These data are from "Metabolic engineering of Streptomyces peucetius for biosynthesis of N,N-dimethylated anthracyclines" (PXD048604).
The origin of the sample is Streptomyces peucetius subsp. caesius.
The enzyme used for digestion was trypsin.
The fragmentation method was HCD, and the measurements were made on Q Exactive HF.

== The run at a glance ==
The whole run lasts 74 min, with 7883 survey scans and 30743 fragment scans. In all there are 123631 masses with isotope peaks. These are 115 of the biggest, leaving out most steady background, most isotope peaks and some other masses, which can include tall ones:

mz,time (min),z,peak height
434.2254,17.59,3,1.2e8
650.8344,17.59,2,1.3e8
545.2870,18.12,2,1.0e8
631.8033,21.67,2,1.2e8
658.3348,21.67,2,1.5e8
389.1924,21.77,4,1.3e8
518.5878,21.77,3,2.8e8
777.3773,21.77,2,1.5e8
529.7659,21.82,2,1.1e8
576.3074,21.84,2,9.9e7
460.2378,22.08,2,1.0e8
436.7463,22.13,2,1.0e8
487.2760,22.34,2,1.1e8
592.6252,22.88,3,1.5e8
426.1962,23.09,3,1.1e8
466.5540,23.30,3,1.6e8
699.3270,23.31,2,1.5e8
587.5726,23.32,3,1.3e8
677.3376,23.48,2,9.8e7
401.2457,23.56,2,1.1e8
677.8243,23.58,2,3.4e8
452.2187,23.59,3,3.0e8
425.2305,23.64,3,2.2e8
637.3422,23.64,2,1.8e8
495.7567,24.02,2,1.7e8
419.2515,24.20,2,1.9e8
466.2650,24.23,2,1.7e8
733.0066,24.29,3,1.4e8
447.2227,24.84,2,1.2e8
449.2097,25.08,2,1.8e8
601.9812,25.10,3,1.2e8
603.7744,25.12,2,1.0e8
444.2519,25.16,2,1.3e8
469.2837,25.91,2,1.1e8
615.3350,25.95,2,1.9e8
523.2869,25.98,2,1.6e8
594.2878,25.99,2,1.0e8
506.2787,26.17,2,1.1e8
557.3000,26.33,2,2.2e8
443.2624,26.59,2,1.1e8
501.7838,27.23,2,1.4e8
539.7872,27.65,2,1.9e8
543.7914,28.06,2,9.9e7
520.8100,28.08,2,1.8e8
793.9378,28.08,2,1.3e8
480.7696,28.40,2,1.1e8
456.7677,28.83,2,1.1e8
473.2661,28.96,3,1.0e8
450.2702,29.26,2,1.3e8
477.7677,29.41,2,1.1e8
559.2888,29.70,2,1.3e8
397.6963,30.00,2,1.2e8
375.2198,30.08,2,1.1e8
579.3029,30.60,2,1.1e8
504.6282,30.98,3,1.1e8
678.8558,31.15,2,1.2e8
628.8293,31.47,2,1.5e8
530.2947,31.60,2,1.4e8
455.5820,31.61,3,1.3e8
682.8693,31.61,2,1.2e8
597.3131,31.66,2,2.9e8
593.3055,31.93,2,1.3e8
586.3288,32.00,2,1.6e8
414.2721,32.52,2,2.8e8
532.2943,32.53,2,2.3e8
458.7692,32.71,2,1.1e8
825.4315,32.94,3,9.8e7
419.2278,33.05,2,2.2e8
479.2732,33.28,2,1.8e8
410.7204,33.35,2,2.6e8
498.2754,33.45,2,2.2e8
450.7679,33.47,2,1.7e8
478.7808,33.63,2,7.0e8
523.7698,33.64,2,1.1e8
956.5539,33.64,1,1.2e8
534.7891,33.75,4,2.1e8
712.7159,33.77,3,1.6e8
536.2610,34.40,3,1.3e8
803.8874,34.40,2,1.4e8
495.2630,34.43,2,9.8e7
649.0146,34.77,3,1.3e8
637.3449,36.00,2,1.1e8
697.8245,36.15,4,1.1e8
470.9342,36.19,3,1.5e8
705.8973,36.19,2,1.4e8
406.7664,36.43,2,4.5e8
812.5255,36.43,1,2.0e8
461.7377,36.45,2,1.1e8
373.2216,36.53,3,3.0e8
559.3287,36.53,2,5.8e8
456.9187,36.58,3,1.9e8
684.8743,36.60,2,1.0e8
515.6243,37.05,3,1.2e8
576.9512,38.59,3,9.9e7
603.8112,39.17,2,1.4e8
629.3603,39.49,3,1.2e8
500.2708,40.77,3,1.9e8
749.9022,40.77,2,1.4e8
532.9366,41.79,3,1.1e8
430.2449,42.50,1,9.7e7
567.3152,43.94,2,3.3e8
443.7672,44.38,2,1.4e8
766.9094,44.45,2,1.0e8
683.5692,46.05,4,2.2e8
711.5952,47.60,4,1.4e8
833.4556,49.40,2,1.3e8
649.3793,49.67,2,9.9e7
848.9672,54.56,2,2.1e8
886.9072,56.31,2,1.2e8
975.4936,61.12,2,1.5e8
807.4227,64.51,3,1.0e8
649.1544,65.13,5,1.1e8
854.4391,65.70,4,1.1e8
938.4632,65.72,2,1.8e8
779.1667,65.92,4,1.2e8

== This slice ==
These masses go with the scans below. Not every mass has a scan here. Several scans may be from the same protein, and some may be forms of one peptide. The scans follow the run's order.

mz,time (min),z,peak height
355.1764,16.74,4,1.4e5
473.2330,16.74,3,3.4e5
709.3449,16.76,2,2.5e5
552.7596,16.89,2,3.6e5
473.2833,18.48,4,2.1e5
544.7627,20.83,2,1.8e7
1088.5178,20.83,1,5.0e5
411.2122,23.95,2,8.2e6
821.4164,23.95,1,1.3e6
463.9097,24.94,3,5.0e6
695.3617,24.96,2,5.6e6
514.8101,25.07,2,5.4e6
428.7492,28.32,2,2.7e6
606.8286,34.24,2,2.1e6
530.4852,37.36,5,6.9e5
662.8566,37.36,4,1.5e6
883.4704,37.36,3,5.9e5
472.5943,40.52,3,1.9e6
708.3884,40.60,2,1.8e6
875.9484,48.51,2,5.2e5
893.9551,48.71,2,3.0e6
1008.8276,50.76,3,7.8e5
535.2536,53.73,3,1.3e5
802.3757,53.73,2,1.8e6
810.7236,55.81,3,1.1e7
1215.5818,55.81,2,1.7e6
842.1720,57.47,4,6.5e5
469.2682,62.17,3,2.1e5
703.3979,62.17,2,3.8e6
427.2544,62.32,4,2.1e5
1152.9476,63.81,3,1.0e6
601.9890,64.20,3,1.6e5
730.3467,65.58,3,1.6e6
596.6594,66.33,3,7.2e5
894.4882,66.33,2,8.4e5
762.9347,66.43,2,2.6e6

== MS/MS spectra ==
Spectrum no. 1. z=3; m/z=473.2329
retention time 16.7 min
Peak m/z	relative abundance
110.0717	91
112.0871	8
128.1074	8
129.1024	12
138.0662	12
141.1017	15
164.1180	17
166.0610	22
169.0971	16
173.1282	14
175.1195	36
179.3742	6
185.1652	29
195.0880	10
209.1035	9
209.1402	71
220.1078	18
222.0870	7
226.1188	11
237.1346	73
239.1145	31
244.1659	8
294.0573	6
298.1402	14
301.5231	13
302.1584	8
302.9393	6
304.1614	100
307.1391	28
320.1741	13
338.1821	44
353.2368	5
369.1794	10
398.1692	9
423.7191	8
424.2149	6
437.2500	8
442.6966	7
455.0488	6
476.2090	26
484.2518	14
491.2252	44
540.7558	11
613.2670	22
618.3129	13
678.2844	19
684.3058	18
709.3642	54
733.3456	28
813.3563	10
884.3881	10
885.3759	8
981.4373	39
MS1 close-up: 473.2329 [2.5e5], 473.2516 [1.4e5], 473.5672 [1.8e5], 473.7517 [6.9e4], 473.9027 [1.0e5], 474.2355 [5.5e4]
Explained peaks: 304.1614 is y2, 110.0717 is immonium H, 237.1346 is internal HV, 209.1402 is internal HV-CO, 338.1821 is b3, 491.2252 is y9^2, 981.4373 is y9, 175.1195 is y1, 239.1145 is internal TH, 307.1391 is y5^2, 476.2090 is y4, 613.2670 is y5, 684.3058 is y6, 169.0971 is internal PA, 141.1017 is internal PA-CO, 298.1402 is internal PAE, 173.1282 is a2, 320.1741 is b3-H2O, 540.7558 is y10^2, 369.1794 is internal PAEA, 884.3881 is y8, 813.3563 is y7, 195.0880 is internal HG, 209.1035 is internal AH, 398.1692 is y7-H2O^2, 437.2500 is b4, 112.0871 is immonium R-NH3, 442.6966 is y8^2
Peptide candidates:
  VTHVPAEAHGDER (prob. 0.98)
Source protein: DinB family protein (OGH68_20350, A0ABY6I9Q2)

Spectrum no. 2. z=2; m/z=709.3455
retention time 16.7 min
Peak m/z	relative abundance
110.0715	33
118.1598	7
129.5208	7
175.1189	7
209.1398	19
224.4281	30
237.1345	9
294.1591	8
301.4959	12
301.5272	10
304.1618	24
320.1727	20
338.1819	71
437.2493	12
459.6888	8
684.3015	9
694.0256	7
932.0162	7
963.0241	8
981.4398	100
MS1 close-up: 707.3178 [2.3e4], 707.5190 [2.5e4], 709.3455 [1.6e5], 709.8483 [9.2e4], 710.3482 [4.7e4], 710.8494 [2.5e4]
Same neutral mass as scan 1, at another charge and at about the same time. Recurring here: scan 1's b3, b4, y1, y2, y6 and y9.
Explained peaks: 981.4398 is y9, 338.1819 is b3, 110.0715 is immonium H, 304.1618 is y2, 320.1727 is b3-H2O, 209.1398 is internal HV-CO, 437.2493 is b4, 237.1345 is internal HV, 684.3015 is y6, 175.1189 is y1
Peptide candidates:
  VTHVPAEAHGDER (prob. 0.90)
Source protein: DinB family protein (OGH68_20350, A0ABY6I9Q2)

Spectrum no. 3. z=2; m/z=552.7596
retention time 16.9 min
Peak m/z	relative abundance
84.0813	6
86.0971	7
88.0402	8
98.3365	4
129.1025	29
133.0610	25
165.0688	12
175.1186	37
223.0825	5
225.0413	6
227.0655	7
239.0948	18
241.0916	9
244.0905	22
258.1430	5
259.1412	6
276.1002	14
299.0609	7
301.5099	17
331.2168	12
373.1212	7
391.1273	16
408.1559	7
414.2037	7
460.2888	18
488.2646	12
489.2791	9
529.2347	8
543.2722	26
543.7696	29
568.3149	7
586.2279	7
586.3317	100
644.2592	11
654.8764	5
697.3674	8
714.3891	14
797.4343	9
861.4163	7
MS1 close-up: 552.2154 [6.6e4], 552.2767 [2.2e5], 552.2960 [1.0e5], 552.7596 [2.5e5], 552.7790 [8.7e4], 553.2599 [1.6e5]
Explained peaks: 586.3317 is y6, 175.1186 is y1, 244.0905 is b2, 391.1273 is b3, 714.3891 is y7, 276.1002 is internal QM(ox), 489.2791 is y5, 88.0402 is a1, 697.3674 is y7-NH3, 227.0655 is b2-NH3, 861.4163 is y8, 568.3149 is y6-H2O, 373.1212 is b3-H2O, 258.1430 is internal TGV
Peptide candidates:
  DQM(ox)QPGTGVR (prob. 0.99)
Source protein: Preprotein translocase subunit YajC (yajC, A0ABY6I297)

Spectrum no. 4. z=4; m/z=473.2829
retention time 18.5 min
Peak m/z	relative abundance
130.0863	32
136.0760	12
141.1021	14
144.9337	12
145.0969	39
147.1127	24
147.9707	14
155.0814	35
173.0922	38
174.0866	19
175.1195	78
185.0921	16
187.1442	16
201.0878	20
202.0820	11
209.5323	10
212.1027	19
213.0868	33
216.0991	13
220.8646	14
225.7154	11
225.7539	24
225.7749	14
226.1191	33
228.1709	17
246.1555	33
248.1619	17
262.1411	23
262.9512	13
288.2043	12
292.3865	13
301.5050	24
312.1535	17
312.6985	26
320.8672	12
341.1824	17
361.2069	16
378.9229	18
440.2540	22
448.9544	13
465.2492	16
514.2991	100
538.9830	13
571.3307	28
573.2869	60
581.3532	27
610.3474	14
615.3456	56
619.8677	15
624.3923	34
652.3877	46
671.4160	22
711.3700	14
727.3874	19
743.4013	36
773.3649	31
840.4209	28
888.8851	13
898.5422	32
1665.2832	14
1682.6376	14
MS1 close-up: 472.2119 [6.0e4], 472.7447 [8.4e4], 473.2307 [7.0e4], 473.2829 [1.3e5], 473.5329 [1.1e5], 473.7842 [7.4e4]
Explained peaks: 652.3877 is b7, 624.3923 is a7, 130.0863 is y1-NH3, 898.5422 is y8, 571.3307 is y10^2, 581.3532 is b6, 147.1127 is y1, 671.4160 is y6, 248.1619 is y2, 619.8677 is y11^2, 610.3474 is b12^2
Peptide candidates:
  AKRPAGAPDKNLARPVTK (prob. 0.90)

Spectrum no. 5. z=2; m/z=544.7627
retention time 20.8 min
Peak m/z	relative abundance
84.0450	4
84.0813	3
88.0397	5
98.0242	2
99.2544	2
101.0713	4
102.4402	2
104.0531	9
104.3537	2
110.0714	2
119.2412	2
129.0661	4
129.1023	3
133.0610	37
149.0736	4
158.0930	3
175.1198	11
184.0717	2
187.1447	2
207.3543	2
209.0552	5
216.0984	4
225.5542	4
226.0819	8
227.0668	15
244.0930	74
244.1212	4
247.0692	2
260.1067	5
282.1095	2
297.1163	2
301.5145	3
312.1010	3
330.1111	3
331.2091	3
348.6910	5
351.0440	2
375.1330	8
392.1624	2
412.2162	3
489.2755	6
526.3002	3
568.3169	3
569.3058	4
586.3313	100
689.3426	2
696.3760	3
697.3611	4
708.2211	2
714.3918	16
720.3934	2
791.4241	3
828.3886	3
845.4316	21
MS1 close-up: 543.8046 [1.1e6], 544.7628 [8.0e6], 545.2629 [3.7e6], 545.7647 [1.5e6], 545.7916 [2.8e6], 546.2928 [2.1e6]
Compared with scan 3, this peptide measures about 15.99 Da lighter. Recurring here: that scan's b2, y1, y5, y6 and y7. Shifted by that mass: that scan's b3 to 375.1330, y8 to 845.4316.
Explained peaks: 586.3313 is y6, 244.0930 is b2, 845.4316 is y8, 714.3918 is y7, 227.0668 is b2-NH3, 175.1198 is y1, 104.0531 is immonium M, 375.1330 is b3, 226.0819 is b2-H2O, 489.2755 is y5, 88.0397 is a1, 260.1067 is internal QM, 348.6910 is y7-H2O^2, 216.0984 is a2, 569.3058 is y6-NH3, 101.0713 is immonium Q, 697.3611 is y7-NH3, 84.0450 is immonium Q-NH3, 696.3760 is y7-H2O, 412.2162 is internal PGTGV, 568.3169 is y6-H2O, 331.2091 is y3, 158.0930 is y1-NH3
Peptide candidates:
  DQMQPGTGVR (prob. 0.99)
Source protein: Preprotein translocase subunit YajC (yajC, A0ABY6I297)

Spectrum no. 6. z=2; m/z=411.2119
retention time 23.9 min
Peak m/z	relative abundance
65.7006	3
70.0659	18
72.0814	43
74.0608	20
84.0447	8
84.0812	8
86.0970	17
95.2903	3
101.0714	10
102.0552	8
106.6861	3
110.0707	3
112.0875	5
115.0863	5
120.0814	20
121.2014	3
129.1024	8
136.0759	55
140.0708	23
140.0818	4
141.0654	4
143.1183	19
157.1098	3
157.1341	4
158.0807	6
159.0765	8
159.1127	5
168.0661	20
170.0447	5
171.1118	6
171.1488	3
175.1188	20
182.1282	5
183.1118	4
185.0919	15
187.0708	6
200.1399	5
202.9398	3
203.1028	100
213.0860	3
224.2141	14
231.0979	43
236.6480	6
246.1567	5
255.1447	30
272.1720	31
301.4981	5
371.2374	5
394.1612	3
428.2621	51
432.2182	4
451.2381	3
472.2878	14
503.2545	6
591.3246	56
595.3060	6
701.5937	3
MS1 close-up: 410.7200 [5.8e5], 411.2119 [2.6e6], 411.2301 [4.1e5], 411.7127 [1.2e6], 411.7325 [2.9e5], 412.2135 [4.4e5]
Explained peaks: 203.1028 is a2, 591.3246 is y5, 136.0759 is immonium Y, 428.2621 is y4, 231.0979 is b2, 72.0814 is immonium V, 272.1720 is y2, 255.1447 is y2-NH3, 175.1188 is y1, 74.0608 is a1, 70.0659 is immonium P, 84.0447 is immonium E-H2O, 102.0552 is immonium E, 371.2374 is y3, 112.0875 is immonium R-NH3, 157.1098 is y1-H2O, 213.0860 is b2-H2O, 394.1612 is b3
Peptide candidates:
  TEYGVPR (prob. 0.99)
Source protein: TrkA family potassium uptake protein (OGH68_28045, A0ABY6ID56)

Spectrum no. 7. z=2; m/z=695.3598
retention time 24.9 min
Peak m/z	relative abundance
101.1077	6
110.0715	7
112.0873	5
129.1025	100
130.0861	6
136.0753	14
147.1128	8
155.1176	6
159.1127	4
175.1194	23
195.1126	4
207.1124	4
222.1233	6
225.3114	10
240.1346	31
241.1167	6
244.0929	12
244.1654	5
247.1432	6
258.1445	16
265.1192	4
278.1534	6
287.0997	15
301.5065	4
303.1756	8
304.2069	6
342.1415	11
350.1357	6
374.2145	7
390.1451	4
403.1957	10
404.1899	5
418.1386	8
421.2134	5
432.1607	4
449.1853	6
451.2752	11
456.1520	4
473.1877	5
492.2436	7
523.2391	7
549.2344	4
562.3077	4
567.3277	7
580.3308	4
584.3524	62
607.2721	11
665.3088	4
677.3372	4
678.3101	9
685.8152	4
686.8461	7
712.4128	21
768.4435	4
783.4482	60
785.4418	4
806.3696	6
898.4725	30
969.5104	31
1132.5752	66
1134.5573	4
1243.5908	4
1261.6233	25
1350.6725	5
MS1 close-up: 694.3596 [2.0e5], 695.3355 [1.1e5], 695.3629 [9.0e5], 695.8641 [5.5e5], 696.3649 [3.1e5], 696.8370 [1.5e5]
Explained peaks: 1132.5752 is y11, 584.3524 is y6, 783.4482 is y8, 240.1346 is b2-H2O, 969.5104 is y10, 898.4725 is y9, 1261.6233 is y12, 175.1194 is y1, 712.4128 is y7, 258.1445 is b2, 136.0753 is immonium Y, 607.2721 is b5, 403.1957 is b3-H2O, 678.3101 is b6, 303.1756 is y3, 492.2436 is b4, 686.8461 is prec-NH3^2, 567.3277 is y6-NH3, 374.2145 is y4, 350.1357 is internal YAD, 806.3696 is b7, 241.1167 is b2-NH3, 101.1077 is a1, 112.0873 is immonium R-NH3, 421.2134 is b3
Peptide candidates:
  KEYADAQPLAGAR (prob. 0.99)

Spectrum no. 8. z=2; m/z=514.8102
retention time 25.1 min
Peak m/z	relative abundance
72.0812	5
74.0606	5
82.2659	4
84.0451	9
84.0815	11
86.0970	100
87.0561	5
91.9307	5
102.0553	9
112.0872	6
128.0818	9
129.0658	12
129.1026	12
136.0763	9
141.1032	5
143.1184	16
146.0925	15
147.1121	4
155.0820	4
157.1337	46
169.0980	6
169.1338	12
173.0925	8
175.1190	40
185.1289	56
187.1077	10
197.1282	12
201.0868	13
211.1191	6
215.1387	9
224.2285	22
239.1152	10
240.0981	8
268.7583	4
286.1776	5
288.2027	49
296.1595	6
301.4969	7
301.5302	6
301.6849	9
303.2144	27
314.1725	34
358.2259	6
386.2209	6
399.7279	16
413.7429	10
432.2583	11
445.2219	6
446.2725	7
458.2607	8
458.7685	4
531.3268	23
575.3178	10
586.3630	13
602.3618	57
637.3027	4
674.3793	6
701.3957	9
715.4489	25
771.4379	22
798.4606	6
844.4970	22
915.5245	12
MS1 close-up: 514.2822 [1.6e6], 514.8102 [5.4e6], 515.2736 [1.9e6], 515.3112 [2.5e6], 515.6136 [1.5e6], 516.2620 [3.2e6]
Explained peaks: 86.0970 is immonium L/I, 602.3618 is y5, 185.1289 is b2, 157.1337 is a2, 175.1190 is y1, 314.1725 is b3, 303.2144 is y2, 715.4489 is y6, 531.3268 is y4, 844.4970 is y7, 201.0868 is internal AE, 915.5245 is y8, 432.2583 is y3, 84.0815 is immonium K-NH3, 413.7429 is y7-H2O^2, 301.6849 is y5^2, 102.0553 is immonium E, 84.0451 is immonium E-H2O, 173.0925 is internal AE-CO, 458.2607 is y8^2, 358.2259 is y6^2, 112.0872 is immonium R-NH3, 296.1595 is b3-H2O, 72.0812 is immonium V, 286.1776 is a3
Peptide candidates:
  IAEIAVEKR (prob. 0.99)

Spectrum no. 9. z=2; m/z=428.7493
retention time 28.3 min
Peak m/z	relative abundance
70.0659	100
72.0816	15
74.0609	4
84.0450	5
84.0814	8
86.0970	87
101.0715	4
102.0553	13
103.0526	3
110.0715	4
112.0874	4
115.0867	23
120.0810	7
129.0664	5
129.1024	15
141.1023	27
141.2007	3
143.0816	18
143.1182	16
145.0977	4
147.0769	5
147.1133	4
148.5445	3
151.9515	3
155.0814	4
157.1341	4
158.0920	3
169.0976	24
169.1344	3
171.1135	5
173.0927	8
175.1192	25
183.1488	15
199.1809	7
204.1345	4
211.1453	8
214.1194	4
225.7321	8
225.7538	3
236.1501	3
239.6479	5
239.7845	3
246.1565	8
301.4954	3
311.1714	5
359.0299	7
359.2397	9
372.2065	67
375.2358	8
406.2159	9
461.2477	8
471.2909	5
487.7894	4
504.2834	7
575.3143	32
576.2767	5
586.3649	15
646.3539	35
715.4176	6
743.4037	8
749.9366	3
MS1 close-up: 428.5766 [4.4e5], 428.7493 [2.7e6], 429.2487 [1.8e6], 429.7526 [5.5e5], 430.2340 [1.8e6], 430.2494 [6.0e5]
Explained peaks: 70.0659 is immonium P, 86.0970 is immonium L/I, 372.2065 is y7^2, 646.3539 is y6, 575.3143 is y5, 141.1023 is internal PA-CO, 175.1192 is y1, 169.0976 is internal PA, 115.0867 is internal AA-CO, 143.0816 is internal AA, 183.1488 is a2, 102.0553 is immonium E, 743.4037 is y7, 211.1453 is b2, 375.2358 is y3, 504.2834 is y4, 84.0450 is immonium E-H2O, 112.0874 is immonium R-NH3, 158.0920 is y1-NH3
Peptide candidates:
  LPAAESLR (prob. 0.90)
  LPAALSER (prob. 0.05)
More than one peptide fits the precursor and some of the fragments.

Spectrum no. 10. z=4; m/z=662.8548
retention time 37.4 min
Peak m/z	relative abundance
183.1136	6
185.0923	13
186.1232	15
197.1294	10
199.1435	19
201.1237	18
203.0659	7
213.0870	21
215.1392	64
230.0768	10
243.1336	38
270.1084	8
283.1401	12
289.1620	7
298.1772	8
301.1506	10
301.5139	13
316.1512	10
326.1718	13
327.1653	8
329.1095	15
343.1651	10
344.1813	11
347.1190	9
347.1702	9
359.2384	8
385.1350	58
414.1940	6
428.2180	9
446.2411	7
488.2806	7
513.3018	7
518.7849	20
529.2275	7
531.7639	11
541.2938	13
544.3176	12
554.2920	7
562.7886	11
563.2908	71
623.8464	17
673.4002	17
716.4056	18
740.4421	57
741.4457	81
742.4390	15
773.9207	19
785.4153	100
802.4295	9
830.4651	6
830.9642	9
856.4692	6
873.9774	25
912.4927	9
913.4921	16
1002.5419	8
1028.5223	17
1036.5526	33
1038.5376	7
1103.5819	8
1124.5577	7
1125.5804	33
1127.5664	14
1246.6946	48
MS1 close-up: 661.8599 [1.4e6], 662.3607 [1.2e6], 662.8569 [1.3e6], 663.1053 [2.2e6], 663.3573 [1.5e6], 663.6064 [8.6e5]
Explained peaks: 785.4153 is y7-NH3, 215.1392 is a2, 1246.6946 is y11, 243.1336 is b2, 1036.5526 is y9, 873.9774 is y16^2, 518.7849 is y9^2, 773.9207 is y14^2, 716.4056 is y13^2, 623.8464 is y11^2, 673.4002 is y6, 326.1718 is b3-H2O, 344.1813 is b3, 301.1506 is internal DGK, 316.1512 is internal TVD, 830.9642 is y15^2 iso1, 347.1190 is internal DSGS, 802.4295 is y7, 1103.5819 is y21^2, 1002.5419 is y19^2, 359.2384 is y3, 488.2806 is y4, 830.4651 is y15^2
Peptide candidates:
  LETVDSGSISIDGKPLPHEGKELAR (prob. 0.99)

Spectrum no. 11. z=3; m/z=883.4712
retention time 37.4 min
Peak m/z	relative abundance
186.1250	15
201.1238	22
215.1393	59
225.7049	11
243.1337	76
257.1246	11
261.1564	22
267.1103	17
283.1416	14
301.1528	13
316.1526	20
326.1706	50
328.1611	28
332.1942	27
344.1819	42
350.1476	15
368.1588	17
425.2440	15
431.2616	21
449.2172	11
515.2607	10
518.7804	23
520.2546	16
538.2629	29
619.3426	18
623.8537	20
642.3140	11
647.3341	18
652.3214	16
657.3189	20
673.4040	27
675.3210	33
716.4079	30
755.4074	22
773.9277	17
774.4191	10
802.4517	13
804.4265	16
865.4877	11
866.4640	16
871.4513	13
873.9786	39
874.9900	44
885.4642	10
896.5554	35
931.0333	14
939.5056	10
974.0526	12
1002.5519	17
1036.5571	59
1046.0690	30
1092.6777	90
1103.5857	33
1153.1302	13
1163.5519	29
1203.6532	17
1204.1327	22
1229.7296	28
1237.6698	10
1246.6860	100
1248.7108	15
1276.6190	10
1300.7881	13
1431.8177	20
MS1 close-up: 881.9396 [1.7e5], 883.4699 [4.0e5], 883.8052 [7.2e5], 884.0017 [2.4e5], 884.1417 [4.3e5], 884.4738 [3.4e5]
Same neutral mass as scan 10, in a different charge state and at about the same time. Shared peaks include that scan's y9^2, y11, y11^2, y13^2, y14^2, y16^2, y19^2 and y21^2.
Explained peaks: 1246.6860 is y11, 243.1337 is b2, 1036.5571 is y9, 215.1393 is a2, 326.1706 is b3-H2O, 344.1819 is b3, 873.9786 is y16^2, 1103.5857 is y21^2, 716.4079 is y13^2, 1046.0690 is y20^2, 673.4040 is y6, 518.7804 is y9^2, 201.1238 is internal TV, 316.1526 is internal TVD, 623.8537 is y11^2, 1431.8177 is y13, 1002.5519 is y19^2, 773.9277 is y14^2, 267.1103 is internal HE, 1203.6532 is y23^2, 186.1250 is internal GK, 425.2440 is b4-H2O, 301.1528 is internal DGK, 802.4517 is y7, 1153.1302 is y22^2, 974.0526 is y18^2, 1237.6698 is b24^2, 939.5056 is y8
Peptide candidates:
  LETVDSGSISIDGKPLPHEGKELAR (prob. 0.99)

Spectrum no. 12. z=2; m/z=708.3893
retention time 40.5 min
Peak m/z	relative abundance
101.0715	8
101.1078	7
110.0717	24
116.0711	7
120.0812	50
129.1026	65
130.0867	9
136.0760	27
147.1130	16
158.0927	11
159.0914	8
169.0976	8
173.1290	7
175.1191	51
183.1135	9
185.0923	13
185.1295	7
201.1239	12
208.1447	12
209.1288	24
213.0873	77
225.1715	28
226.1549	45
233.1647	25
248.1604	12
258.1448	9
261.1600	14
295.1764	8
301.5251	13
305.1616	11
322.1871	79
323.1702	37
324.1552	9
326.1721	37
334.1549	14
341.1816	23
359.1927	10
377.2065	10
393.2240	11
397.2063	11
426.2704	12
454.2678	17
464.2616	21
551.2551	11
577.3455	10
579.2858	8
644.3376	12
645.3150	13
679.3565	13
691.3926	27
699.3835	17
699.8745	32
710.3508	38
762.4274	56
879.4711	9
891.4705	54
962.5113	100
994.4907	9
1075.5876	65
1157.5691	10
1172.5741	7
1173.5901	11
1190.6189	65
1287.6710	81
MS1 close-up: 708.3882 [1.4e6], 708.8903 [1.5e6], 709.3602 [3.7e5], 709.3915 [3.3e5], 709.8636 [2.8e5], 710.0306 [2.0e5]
Explained peaks: 962.5113 is y9, 1287.6710 is y12, 322.1871 is y2, 213.0873 is internal PD, 1190.6189 is y11, 1075.5876 is y10, 762.4274 is y7, 891.4705 is y8, 175.1191 is y1, 120.0812 is immonium F, 226.1549 is b2, 326.1721 is internal PDI, 323.1702 is b3-H2O, 699.8745 is prec-NH3^2, 691.3926 is y6, 209.1288 is b2-NH3, 341.1816 is b3, 464.2616 is y4, 454.2678 is b4, 699.3835 is prec-H2O^2, 185.0923 is internal PD-CO, 426.2704 is a4, 644.3376 is y12^2, 208.1447 is b2-H2O, 393.2240 is y3, 397.2063 is internal PDIA, 158.0927 is y1-NH3, 305.1616 is y2-NH3, 1173.5901 is y11-NH3, 577.3455 is y5, 324.1552 is b3-NH3, 185.1295 is internal IA, 101.1078 is a1
Peptide candidates:
  KPDIAEANIAAFR (prob. 0.99)

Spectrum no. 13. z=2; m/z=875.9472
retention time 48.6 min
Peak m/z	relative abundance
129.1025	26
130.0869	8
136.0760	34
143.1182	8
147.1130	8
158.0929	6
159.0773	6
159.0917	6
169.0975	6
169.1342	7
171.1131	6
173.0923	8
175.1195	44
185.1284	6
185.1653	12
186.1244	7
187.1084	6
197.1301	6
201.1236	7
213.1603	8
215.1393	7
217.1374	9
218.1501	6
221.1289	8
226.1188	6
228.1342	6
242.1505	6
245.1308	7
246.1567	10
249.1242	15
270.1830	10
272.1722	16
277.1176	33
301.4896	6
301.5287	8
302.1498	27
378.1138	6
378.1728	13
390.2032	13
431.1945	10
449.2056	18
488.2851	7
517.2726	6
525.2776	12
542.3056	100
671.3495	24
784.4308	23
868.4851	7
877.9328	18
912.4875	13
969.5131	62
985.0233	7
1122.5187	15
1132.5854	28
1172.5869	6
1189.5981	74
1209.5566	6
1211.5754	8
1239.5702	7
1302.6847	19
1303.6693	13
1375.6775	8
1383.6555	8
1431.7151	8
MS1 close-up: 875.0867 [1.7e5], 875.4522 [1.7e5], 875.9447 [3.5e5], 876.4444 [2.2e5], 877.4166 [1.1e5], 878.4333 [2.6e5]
Explained peaks: 542.3056 is y5, 1189.5981 is y11, 969.5131 is y9, 175.1195 is y1, 136.0760 is immonium Y, 277.1176 is internal FE, 1132.5854 is y10, 302.1498 is b3-H2O, 671.3495 is y6, 784.4308 is y7, 1302.6847 is y12, 449.2056 is b4, 249.1242 is internal TF, 390.2032 is internal FEL, 912.4875 is y8, 525.2776 is y5-NH3, 431.1945 is b4-H2O, 246.1567 is y2, 221.1289 is internal TF-CO, 173.0923 is b2, 143.1182 is internal LG-CO, 1431.7151 is y13, 158.0929 is y1-NH3, 169.0975 is internal PA, 242.1505 is internal QL, 171.1131 is internal LG
Peptide candidates:
  ATFELGYGQLEPAQAR (prob. 0.99)
Source protein: AfsR homologue (afsR-p, Q4H0Z2)

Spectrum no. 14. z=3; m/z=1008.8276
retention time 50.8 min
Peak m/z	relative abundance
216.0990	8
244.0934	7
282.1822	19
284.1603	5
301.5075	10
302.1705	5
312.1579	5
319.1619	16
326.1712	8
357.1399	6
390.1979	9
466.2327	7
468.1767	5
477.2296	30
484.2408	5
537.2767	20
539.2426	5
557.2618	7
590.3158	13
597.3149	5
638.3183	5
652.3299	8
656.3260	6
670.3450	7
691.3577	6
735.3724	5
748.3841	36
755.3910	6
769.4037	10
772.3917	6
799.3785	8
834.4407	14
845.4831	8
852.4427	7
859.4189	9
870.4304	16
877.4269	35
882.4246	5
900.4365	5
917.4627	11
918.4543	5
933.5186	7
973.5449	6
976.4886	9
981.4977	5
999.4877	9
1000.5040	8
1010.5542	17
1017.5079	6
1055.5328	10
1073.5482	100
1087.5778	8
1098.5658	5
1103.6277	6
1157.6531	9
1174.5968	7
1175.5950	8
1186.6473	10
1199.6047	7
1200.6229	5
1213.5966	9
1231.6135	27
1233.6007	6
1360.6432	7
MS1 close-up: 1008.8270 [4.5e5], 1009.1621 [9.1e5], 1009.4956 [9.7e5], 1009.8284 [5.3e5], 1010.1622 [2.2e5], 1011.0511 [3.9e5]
Explained peaks: 1073.5482 is y11, 748.3841 is y8, 877.4269 is y9, 477.2296 is y5, 1231.6135 is y13, 537.2767 is y11^2, 282.1822 is b3-H2O, 319.1619 is y3, 590.3158 is y6, 1055.5328 is y11-H2O, 769.4037 is b8-H2O, 1213.5966 is y13-H2O, 999.4877 is b10-H2O, 859.4189 is y9-H2O, 976.4886 is y10, 390.1979 is y4, 1175.5950 is y12 iso1, 326.1712 is internal PVE, 216.0990 is internal TN, 244.0934 is internal NE, 1360.6432 is y14, 1199.6047 is b12-H2O, 1174.5968 is y12, 656.3260 is b7-H2O, 691.3577 is y7, 1017.5079 is b10, 302.1705 is internal TVT, 1098.5658 is b11-H2O, 484.2408 is internal PVEGT, 284.1603 is internal TVT-H2O
Peptide candidates:
  VTVTDGTLTEVTMTTNEGTPVEGTLSADGK (prob. 0.90)

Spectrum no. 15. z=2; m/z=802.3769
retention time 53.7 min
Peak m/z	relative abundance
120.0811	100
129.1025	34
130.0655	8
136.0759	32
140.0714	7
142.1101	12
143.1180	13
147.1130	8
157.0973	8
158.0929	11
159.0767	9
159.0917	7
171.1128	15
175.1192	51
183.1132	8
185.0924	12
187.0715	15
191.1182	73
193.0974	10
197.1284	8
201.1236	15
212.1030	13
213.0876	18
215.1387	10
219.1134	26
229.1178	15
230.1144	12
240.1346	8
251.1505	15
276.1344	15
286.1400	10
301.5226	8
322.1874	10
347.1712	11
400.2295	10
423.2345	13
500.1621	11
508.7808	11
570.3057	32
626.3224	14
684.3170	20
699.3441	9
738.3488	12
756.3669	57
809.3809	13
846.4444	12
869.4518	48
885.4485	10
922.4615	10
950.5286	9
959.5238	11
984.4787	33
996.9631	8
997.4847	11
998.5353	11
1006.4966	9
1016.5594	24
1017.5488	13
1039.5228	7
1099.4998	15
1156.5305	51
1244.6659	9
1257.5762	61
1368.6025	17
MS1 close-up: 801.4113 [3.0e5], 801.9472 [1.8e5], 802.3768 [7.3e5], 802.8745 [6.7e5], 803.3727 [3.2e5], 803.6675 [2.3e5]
Explained peaks: 120.0811 is immonium F, 191.1182 is a2, 1257.5762 is y11, 756.3669 is y6, 175.1192 is y1, 1156.5305 is y10, 869.4518 is y7, 984.4787 is y8, 570.3057 is y4, 219.1134 is b2, 684.3170 is y12-H2O^2, 1368.6025 is y12-NH3, 171.1128 is internal LG, 201.1236 is internal DL-CO, 229.1178 is internal DL, 276.1344 is internal FQ, 187.0715 is internal GE, 1099.4998 is y9, 212.1030 is internal QT-H2O, 423.2345 is y3, 143.1180 is internal LG-CO, 230.1144 is internal QT, 158.0929 is y1-NH3, 347.1712 is b3, 322.1874 is y2, 286.1400 is internal DLG, 159.0767 is internal TG, 699.3441 is y5
Peptide candidates:
  AFQTGDDLGEFTFR (prob. 0.99)

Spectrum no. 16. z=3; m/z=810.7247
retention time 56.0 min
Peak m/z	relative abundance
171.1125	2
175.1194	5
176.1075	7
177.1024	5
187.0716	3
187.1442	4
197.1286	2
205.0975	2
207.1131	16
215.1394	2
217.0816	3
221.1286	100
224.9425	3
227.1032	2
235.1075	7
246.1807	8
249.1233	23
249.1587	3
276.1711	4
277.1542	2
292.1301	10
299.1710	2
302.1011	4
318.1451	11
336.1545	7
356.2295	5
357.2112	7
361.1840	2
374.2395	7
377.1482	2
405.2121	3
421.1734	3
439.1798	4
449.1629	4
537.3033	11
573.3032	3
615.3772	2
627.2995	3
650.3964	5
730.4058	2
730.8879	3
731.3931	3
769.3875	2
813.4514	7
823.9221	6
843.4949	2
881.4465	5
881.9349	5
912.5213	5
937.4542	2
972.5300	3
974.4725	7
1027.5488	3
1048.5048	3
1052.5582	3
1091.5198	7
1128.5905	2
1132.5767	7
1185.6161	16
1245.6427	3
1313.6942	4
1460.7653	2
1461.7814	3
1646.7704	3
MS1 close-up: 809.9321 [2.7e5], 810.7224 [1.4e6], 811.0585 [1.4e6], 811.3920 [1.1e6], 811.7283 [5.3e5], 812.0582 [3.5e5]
Explained peaks: 221.1286 is a2, 249.1233 is b2, 1185.6161 is y10, 207.1131 is internal FS-CO, 537.3033 is y4, 318.1451 is b3-H2O, 292.1301 is internal YQ, 246.1807 is y2, 336.1545 is b3, 235.1075 is internal FS, 374.2395 is y3, 813.4514 is y6, 974.4725 is y17^2, 357.2112 is y3-NH3, 1091.5198 is y19^2, 823.9221 is y14^2, 177.1024 is internal FG-CO, 881.4465 is y15^2, 356.2295 is y3-H2O, 650.3964 is y5, 912.5213 is y7, 449.1629 is internal FGEN(deam), 1313.6942 is y11, 276.1711 is internal FK, 405.2121 is internal EFK, 1027.5488 is y8, 731.3931 is y12^2 iso1, 730.8879 is y12^2, 187.0716 is internal GE, 421.1734 is internal SFGE, 249.1587 is internal YL-CO, 217.0816 is internal TD, 937.4542 is y16-NH3^2, 1460.7653 is y12, 1128.5905 is y9, 277.1542 is internal YL, 205.0975 is internal FG
Peptide candidates:
  TFSFGEN(deam)GEFKGTDVYLYQVK (prob. 0.98)

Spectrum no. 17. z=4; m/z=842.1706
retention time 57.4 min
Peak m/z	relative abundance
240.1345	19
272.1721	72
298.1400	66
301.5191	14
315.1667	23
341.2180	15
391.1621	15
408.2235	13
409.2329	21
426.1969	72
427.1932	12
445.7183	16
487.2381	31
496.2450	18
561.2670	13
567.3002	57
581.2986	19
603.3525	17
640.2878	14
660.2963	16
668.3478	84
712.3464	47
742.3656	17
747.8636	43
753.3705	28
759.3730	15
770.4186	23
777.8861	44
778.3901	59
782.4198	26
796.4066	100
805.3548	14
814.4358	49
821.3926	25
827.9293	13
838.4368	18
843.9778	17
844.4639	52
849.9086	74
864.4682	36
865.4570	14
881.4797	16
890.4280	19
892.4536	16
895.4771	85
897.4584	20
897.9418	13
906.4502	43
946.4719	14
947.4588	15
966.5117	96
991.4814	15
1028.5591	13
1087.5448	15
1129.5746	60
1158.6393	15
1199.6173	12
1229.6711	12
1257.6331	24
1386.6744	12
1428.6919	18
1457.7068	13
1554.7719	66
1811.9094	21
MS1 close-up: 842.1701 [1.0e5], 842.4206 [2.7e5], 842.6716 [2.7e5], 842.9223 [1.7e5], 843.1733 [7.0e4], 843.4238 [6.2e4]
Explained peaks: 796.4066 is y7, 966.5117 is y9, 895.4771 is y8, 668.3478 is y6, 849.9086 is b16^2, 272.1721 is y2, 426.1969 is internal PAEQ, 1554.7719 is y14, 298.1400 is internal PAE, 1129.5746 is y10, 778.3901 is y7-H2O, 567.3002 is y5, 712.3464 is b13^2, 777.8861 is y14^2, 906.4502 is b17^2, 747.8636 is b14^2, 487.2381 is b9-H2O^2, 753.3705 is b7, 821.3926 is b15^2, 1257.6331 is y11, 409.2329 is y3, 1811.9094 is b17, 581.2986 is b11^2, 890.4280 is b8, 496.2450 is b9^2, 1428.6919 is b27^2, 660.2963 is internal PAEQYA, 445.7183 is b8^2, 391.1621 is internal GFDA, 991.4814 is b9, 1087.5448 is b10-NH3, 946.4719 is b18-NH3^2, 640.2878 is b6, 897.9418 is b17-NH3^2, 1457.7068 is y13, 1386.6744 is y12
Peptide candidates:
  MTGHNVLHTLGFDAFGLPAEQYAVQTGTHPR (prob. 0.99)

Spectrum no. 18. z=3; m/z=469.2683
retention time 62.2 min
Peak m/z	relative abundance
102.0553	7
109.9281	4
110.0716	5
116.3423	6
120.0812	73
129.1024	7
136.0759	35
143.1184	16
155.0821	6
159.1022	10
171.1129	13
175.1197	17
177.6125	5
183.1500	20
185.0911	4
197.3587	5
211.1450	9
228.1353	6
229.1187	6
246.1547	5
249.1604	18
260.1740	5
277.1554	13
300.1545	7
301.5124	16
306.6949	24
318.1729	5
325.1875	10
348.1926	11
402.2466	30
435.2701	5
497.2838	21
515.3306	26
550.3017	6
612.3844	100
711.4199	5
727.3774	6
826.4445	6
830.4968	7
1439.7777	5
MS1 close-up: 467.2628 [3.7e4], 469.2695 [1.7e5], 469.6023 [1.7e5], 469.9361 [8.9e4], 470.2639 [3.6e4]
Explained peaks: 612.3844 is y5, 120.0812 is immonium F, 136.0759 is immonium Y, 402.2466 is y3, 515.3306 is y4, 306.6949 is y5^2, 183.1500 is internal PL-CO, 249.1604 is a2, 175.1197 is y1, 143.1184 is internal AV-CO, 277.1554 is b2, 171.1129 is internal AV, 348.1926 is b3, 325.1875 is internal PLN, 211.1450 is internal PL, 102.0553 is immonium E, 300.1545 is internal AVE, 830.4968 is y7, 228.1353 is internal LN, 229.1187 is internal VE
Peptide candidates:
  YLAVEFAPLNIR (prob. 0.99)

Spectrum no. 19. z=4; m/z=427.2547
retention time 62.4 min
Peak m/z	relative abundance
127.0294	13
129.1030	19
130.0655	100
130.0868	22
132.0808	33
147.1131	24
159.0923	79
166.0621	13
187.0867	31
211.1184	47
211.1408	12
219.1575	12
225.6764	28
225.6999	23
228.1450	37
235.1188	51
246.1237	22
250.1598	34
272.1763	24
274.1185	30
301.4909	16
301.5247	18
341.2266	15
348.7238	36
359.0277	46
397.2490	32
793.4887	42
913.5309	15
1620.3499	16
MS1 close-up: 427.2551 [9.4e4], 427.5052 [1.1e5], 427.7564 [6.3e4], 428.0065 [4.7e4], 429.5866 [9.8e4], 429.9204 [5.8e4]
Explained peaks: 159.0923 is immonium W, 211.1184 is b2-NH3, 793.4887 is y7, 228.1450 is b2, 348.7238 is y6^2, 397.2490 is y7^2, 147.1131 is y1, 130.0868 is y1-NH3, 129.1030 is y1-H2O, 341.2266 is b3
Peptide candidates:
  ARLWSWLPHVSLLK (prob. 0.90)

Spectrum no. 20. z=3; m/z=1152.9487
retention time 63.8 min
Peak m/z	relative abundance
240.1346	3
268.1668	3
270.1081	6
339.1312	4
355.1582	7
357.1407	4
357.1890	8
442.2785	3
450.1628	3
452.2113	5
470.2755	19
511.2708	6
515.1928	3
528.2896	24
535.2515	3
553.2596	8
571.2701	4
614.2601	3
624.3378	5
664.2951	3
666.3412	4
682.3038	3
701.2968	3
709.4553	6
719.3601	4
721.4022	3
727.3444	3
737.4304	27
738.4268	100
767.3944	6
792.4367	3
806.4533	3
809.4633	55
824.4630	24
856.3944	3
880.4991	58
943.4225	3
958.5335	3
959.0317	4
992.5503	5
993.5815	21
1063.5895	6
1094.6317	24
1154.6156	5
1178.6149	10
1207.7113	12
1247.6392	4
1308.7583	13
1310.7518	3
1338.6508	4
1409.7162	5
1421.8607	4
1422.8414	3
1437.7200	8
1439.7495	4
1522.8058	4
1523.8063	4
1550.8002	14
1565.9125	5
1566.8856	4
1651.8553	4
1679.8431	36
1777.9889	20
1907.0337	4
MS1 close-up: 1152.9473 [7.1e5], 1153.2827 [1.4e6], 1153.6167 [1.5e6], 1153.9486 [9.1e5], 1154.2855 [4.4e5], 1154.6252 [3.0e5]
Explained peaks: 738.4268 is y7, 880.4991 is y9, 809.4633 is y8, 1679.8431 is b16, 737.4304 is b7, 824.4630 is b8, 1094.6317 is y11, 528.2896 is y5, 993.5815 is y10, 1777.9889 is y18, 470.2755 is b4, 1550.8002 is y31^2, 1308.7583 is y13, 1207.7113 is y12, 1178.6149 is b12, 1437.7200 is b14, 357.1890 is b3, 270.1081 is internal PDG, 511.2708 is y5-NH3, 1063.5895 is b11, 992.5503 is b10, 624.3378 is b6, 1409.7162 is a14, 1565.9125 is y16, 1338.6508 is b13, 1651.8553 is a16, 1421.8607 is y14, 571.2701 is internal PDGSLT, 357.1407 is internal PDGS, 719.3601 is b14^2, 806.4533 is b8-H2O, 442.2785 is a4, 792.4367 is y8-NH3, 240.1346 is internal PAA, 515.1928 is internal PAADC(cam), 721.4022 is y7-NH3, 268.1668 is internal LPG, 614.2601 is internal PAADC(cam)V
Peptide candidates:
  RAELPGISPAADC(cam)VVE(me)PDGSLTLTLAAPLPQGAR (prob. 0.35)

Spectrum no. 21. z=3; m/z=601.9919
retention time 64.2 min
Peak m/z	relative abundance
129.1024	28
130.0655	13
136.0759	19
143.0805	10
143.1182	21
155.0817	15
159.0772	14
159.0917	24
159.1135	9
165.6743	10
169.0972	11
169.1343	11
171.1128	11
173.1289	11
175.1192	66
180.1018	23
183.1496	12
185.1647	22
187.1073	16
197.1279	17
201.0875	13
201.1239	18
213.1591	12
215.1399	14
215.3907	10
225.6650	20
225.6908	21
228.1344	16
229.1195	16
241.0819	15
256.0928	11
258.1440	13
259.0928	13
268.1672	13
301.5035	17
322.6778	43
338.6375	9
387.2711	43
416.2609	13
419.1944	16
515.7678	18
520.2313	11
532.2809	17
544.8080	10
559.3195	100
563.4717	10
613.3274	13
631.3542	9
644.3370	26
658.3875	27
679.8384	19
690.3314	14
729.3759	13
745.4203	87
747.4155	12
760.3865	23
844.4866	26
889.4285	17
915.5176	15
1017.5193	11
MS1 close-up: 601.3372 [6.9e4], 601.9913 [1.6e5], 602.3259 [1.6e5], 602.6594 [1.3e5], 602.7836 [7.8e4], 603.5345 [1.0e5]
Explained peaks: 559.3195 is y5, 745.4203 is y7, 175.1192 is y1, 387.2711 is y3, 658.3875 is y6, 844.4866 is y8, 760.3865 is b7, 532.2809 is b5, 889.4285 is b8, 197.1279 is b2-CH4SO, 419.1944 is b4, 915.5176 is y9, 613.3274 is b6-H2O, 258.1440 is internal AVS, 631.3542 is b6
Peptide candidates:
  LM(ox)SALVEEAVSVGDLVR (prob. 0.99)
Source protein: TrkA family potassium uptake protein (OGH68_28045, A0ABY6ID56)

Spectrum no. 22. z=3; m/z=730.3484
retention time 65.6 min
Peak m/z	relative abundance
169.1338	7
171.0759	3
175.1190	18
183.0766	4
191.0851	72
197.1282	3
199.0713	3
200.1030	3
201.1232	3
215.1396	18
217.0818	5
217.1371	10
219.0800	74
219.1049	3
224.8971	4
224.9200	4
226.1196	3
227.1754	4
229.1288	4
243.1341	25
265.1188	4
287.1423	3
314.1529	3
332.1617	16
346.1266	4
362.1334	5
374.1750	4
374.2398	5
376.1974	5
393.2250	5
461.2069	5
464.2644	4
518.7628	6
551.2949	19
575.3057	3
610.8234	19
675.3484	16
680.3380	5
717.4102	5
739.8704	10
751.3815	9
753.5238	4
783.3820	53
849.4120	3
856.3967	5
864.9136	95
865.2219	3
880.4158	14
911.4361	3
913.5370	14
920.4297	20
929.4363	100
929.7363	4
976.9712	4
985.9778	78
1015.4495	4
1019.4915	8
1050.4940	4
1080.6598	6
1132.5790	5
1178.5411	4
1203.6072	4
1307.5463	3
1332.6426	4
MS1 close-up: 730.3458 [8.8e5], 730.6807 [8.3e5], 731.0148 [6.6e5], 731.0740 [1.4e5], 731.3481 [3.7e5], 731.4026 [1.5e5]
Explained peaks: 929.4363 is y16^2, 864.9136 is y15^2, 985.9778 is y17^2, 219.0800 is b2, 191.0851 is a2, 783.3820 is y14^2, 243.1341 is internal IE, 920.4297 is y16-H2O^2, 551.2949 is y5, 610.8234 is y11^2, 175.1190 is y1, 215.1396 is internal IE-CO, 332.1617 is b3, 675.3484 is y12^2, 880.4158 is y8, 739.8704 is y13^2, 751.3815 is y7, 1019.4915 is y9-NH3, 518.7628 is y9^2, 856.3967 is y15-NH3^2, 217.0818 is internal SE, 1132.5790 is y10-NH3, 393.2250 is y3, 680.3380 is y6, 461.2069 is b4, 374.1750 is internal MIE, 346.1266 is internal SEE, 976.9712 is y17-H2O^2, 464.2644 is y4, 229.1288 is y2-NH3, 1203.6072 is y11-NH3, 575.3057 is y10^2, 314.1529 is b3-H2O, 199.0713 is internal SE-H2O
Peptide candidates:
  SMIEYSEEALREAESAFAR (prob. 0.99)

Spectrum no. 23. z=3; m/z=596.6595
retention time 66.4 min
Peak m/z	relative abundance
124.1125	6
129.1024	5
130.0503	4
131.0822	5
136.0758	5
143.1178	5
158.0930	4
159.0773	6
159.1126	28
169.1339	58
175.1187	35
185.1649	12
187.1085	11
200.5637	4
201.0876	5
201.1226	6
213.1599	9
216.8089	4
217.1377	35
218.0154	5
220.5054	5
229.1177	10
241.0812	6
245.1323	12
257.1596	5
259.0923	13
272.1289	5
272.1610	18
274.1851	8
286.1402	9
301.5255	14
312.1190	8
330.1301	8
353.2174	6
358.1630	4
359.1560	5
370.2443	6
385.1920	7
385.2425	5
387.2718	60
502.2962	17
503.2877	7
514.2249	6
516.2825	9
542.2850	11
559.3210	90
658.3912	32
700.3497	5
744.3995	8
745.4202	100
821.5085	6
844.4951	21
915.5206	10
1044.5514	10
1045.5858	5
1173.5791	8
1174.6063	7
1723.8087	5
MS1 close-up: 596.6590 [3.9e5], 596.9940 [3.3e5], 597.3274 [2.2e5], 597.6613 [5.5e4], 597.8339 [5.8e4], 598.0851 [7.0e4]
Against scan 21, the neutral mass is about 16.00 Da lighter. The peaks in common include scan 21's y1, y3, y5, y6, y7, y8 and y9. Shifted by that mass: that scan's b5 to 516.2825, b7 to 744.3995.
Explained peaks: 745.4202 is y7, 559.3210 is y5, 387.2718 is y3, 175.1187 is y1, 217.1377 is a2, 658.3912 is y6, 159.1126 is internal VS-CO, 844.4951 is y8, 272.1610 is internal SAL, 502.2962 is y4, 259.0923 is internal EE, 245.1323 is b2, 185.1649 is internal LV-CO, 187.1085 is internal VS, 542.2850 is y5-NH3, 915.5206 is y9, 1044.5514 is y10, 229.1177 is internal VE, 213.1599 is internal LV, 286.1402 is internal GDL, 516.2825 is b5, 744.3995 is b7, 274.1851 is y2, 312.1190 is internal EEA-H2O, 330.1301 is internal EEA, 385.1920 is b4-H2O, 159.0773 is internal SA, 241.0812 is internal EE-H2O, 370.2443 is y3-NH3, 201.1226 is internal VE-CO, 201.0876 is internal EA, 257.1596 is y2-NH3, 131.0822 is internal SA-CO, 359.1560 is internal SVGD, 358.1630 is internal VEE, 158.0930 is y1-NH3
Peptide candidates:
  LMSALVEEAVSVGDLVR (prob. 0.99)
Source protein: TrkA family potassium uptake protein (OGH68_28045, A0ABY6ID56)

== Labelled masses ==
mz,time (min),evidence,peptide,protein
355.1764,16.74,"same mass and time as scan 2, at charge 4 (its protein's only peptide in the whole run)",VTHVPAEAHGDER,DinB family protein (A0ABY6I9Q2) (rests on one peptide)
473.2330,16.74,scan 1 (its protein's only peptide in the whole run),VTHVPAEAHGDER,DinB family protein (A0ABY6I9Q2) (rests on one peptide)
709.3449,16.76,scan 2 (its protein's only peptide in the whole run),VTHVPAEAHGDER,DinB family protein (A0ABY6I9Q2) (rests on one peptide)
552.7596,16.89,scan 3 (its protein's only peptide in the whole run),DQM(ox)QPGTGVR,yajC (rests on one peptide)
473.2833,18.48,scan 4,AKRPAGAPDKNLARPVTK,-
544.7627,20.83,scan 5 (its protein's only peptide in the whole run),DQMQPGTGVR,yajC (rests on one peptide)
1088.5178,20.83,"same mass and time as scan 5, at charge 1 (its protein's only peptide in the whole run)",DQMQPGTGVR,yajC (rests on one peptide)
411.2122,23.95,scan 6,TEYGVPR,TrkA family potassium uptake protein (A0ABY6ID56)
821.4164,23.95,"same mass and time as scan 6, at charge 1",TEYGVPR,TrkA family potassium uptake protein (A0ABY6ID56)
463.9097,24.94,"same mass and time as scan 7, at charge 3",KEYADAQPLAGAR,-
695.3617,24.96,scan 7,KEYADAQPLAGAR,-
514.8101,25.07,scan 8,IAEIAVEKR,-
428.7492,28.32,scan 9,LPAAESLR,-
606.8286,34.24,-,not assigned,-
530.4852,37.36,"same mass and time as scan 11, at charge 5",LETVDSGSISIDGKPLPHEGKELAR,-
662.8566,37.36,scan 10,LETVDSGSISIDGKPLPHEGKELAR,-
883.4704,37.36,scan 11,LETVDSGSISIDGKPLPHEGKELAR,-
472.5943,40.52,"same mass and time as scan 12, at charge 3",KPDIAEANIAAFR,-
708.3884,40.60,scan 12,KPDIAEANIAAFR,-
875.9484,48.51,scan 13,ATFELGYGQLEPAQAR,afsR-p
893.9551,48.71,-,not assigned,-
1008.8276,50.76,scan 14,VTVTDGTLTEVTMTTNEGTPVEGTLSADGK,-
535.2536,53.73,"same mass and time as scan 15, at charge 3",AFQTGDDLGEFTFR,-
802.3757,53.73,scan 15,AFQTGDDLGEFTFR,-
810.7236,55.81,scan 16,TFSFGEN(deam)GEFKGTDVYLYQVK,-
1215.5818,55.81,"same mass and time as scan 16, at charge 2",TFSFGEN(deam)GEFKGTDVYLYQVK,-
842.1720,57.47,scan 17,MTGHNVLHTLGFDAFGLPAEQYAVQTGTHPR,-
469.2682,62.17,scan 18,YLAVEFAPLNIR,-
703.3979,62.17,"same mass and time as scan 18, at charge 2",YLAVEFAPLNIR,-
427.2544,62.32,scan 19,ARLWSWLPHVSLLK,-
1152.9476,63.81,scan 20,RAELPGISPAADC(cam)VVE(me)PDGSLTLTLAAPLPQGAR (only a guess),-
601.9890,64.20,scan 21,LM(ox)SALVEEAVSVGDLVR,TrkA family potassium uptake protein (A0ABY6ID56)
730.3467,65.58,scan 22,SMIEYSEEALREAESAFAR,-
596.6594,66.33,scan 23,LMSALVEEAVSVGDLVR,TrkA family potassium uptake protein (A0ABY6ID56)
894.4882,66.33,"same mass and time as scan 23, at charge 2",LMSALVEEAVSVGDLVR,TrkA family potassium uptake protein (A0ABY6ID56)
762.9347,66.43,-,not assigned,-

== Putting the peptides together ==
- Scans 6, 21 and 23: 2 peptides of TrkA family potassium uptake protein (OGH68_28045, A0ABY6ID56). These scans cover residues 87-93 and 122-138 of its 227 residues.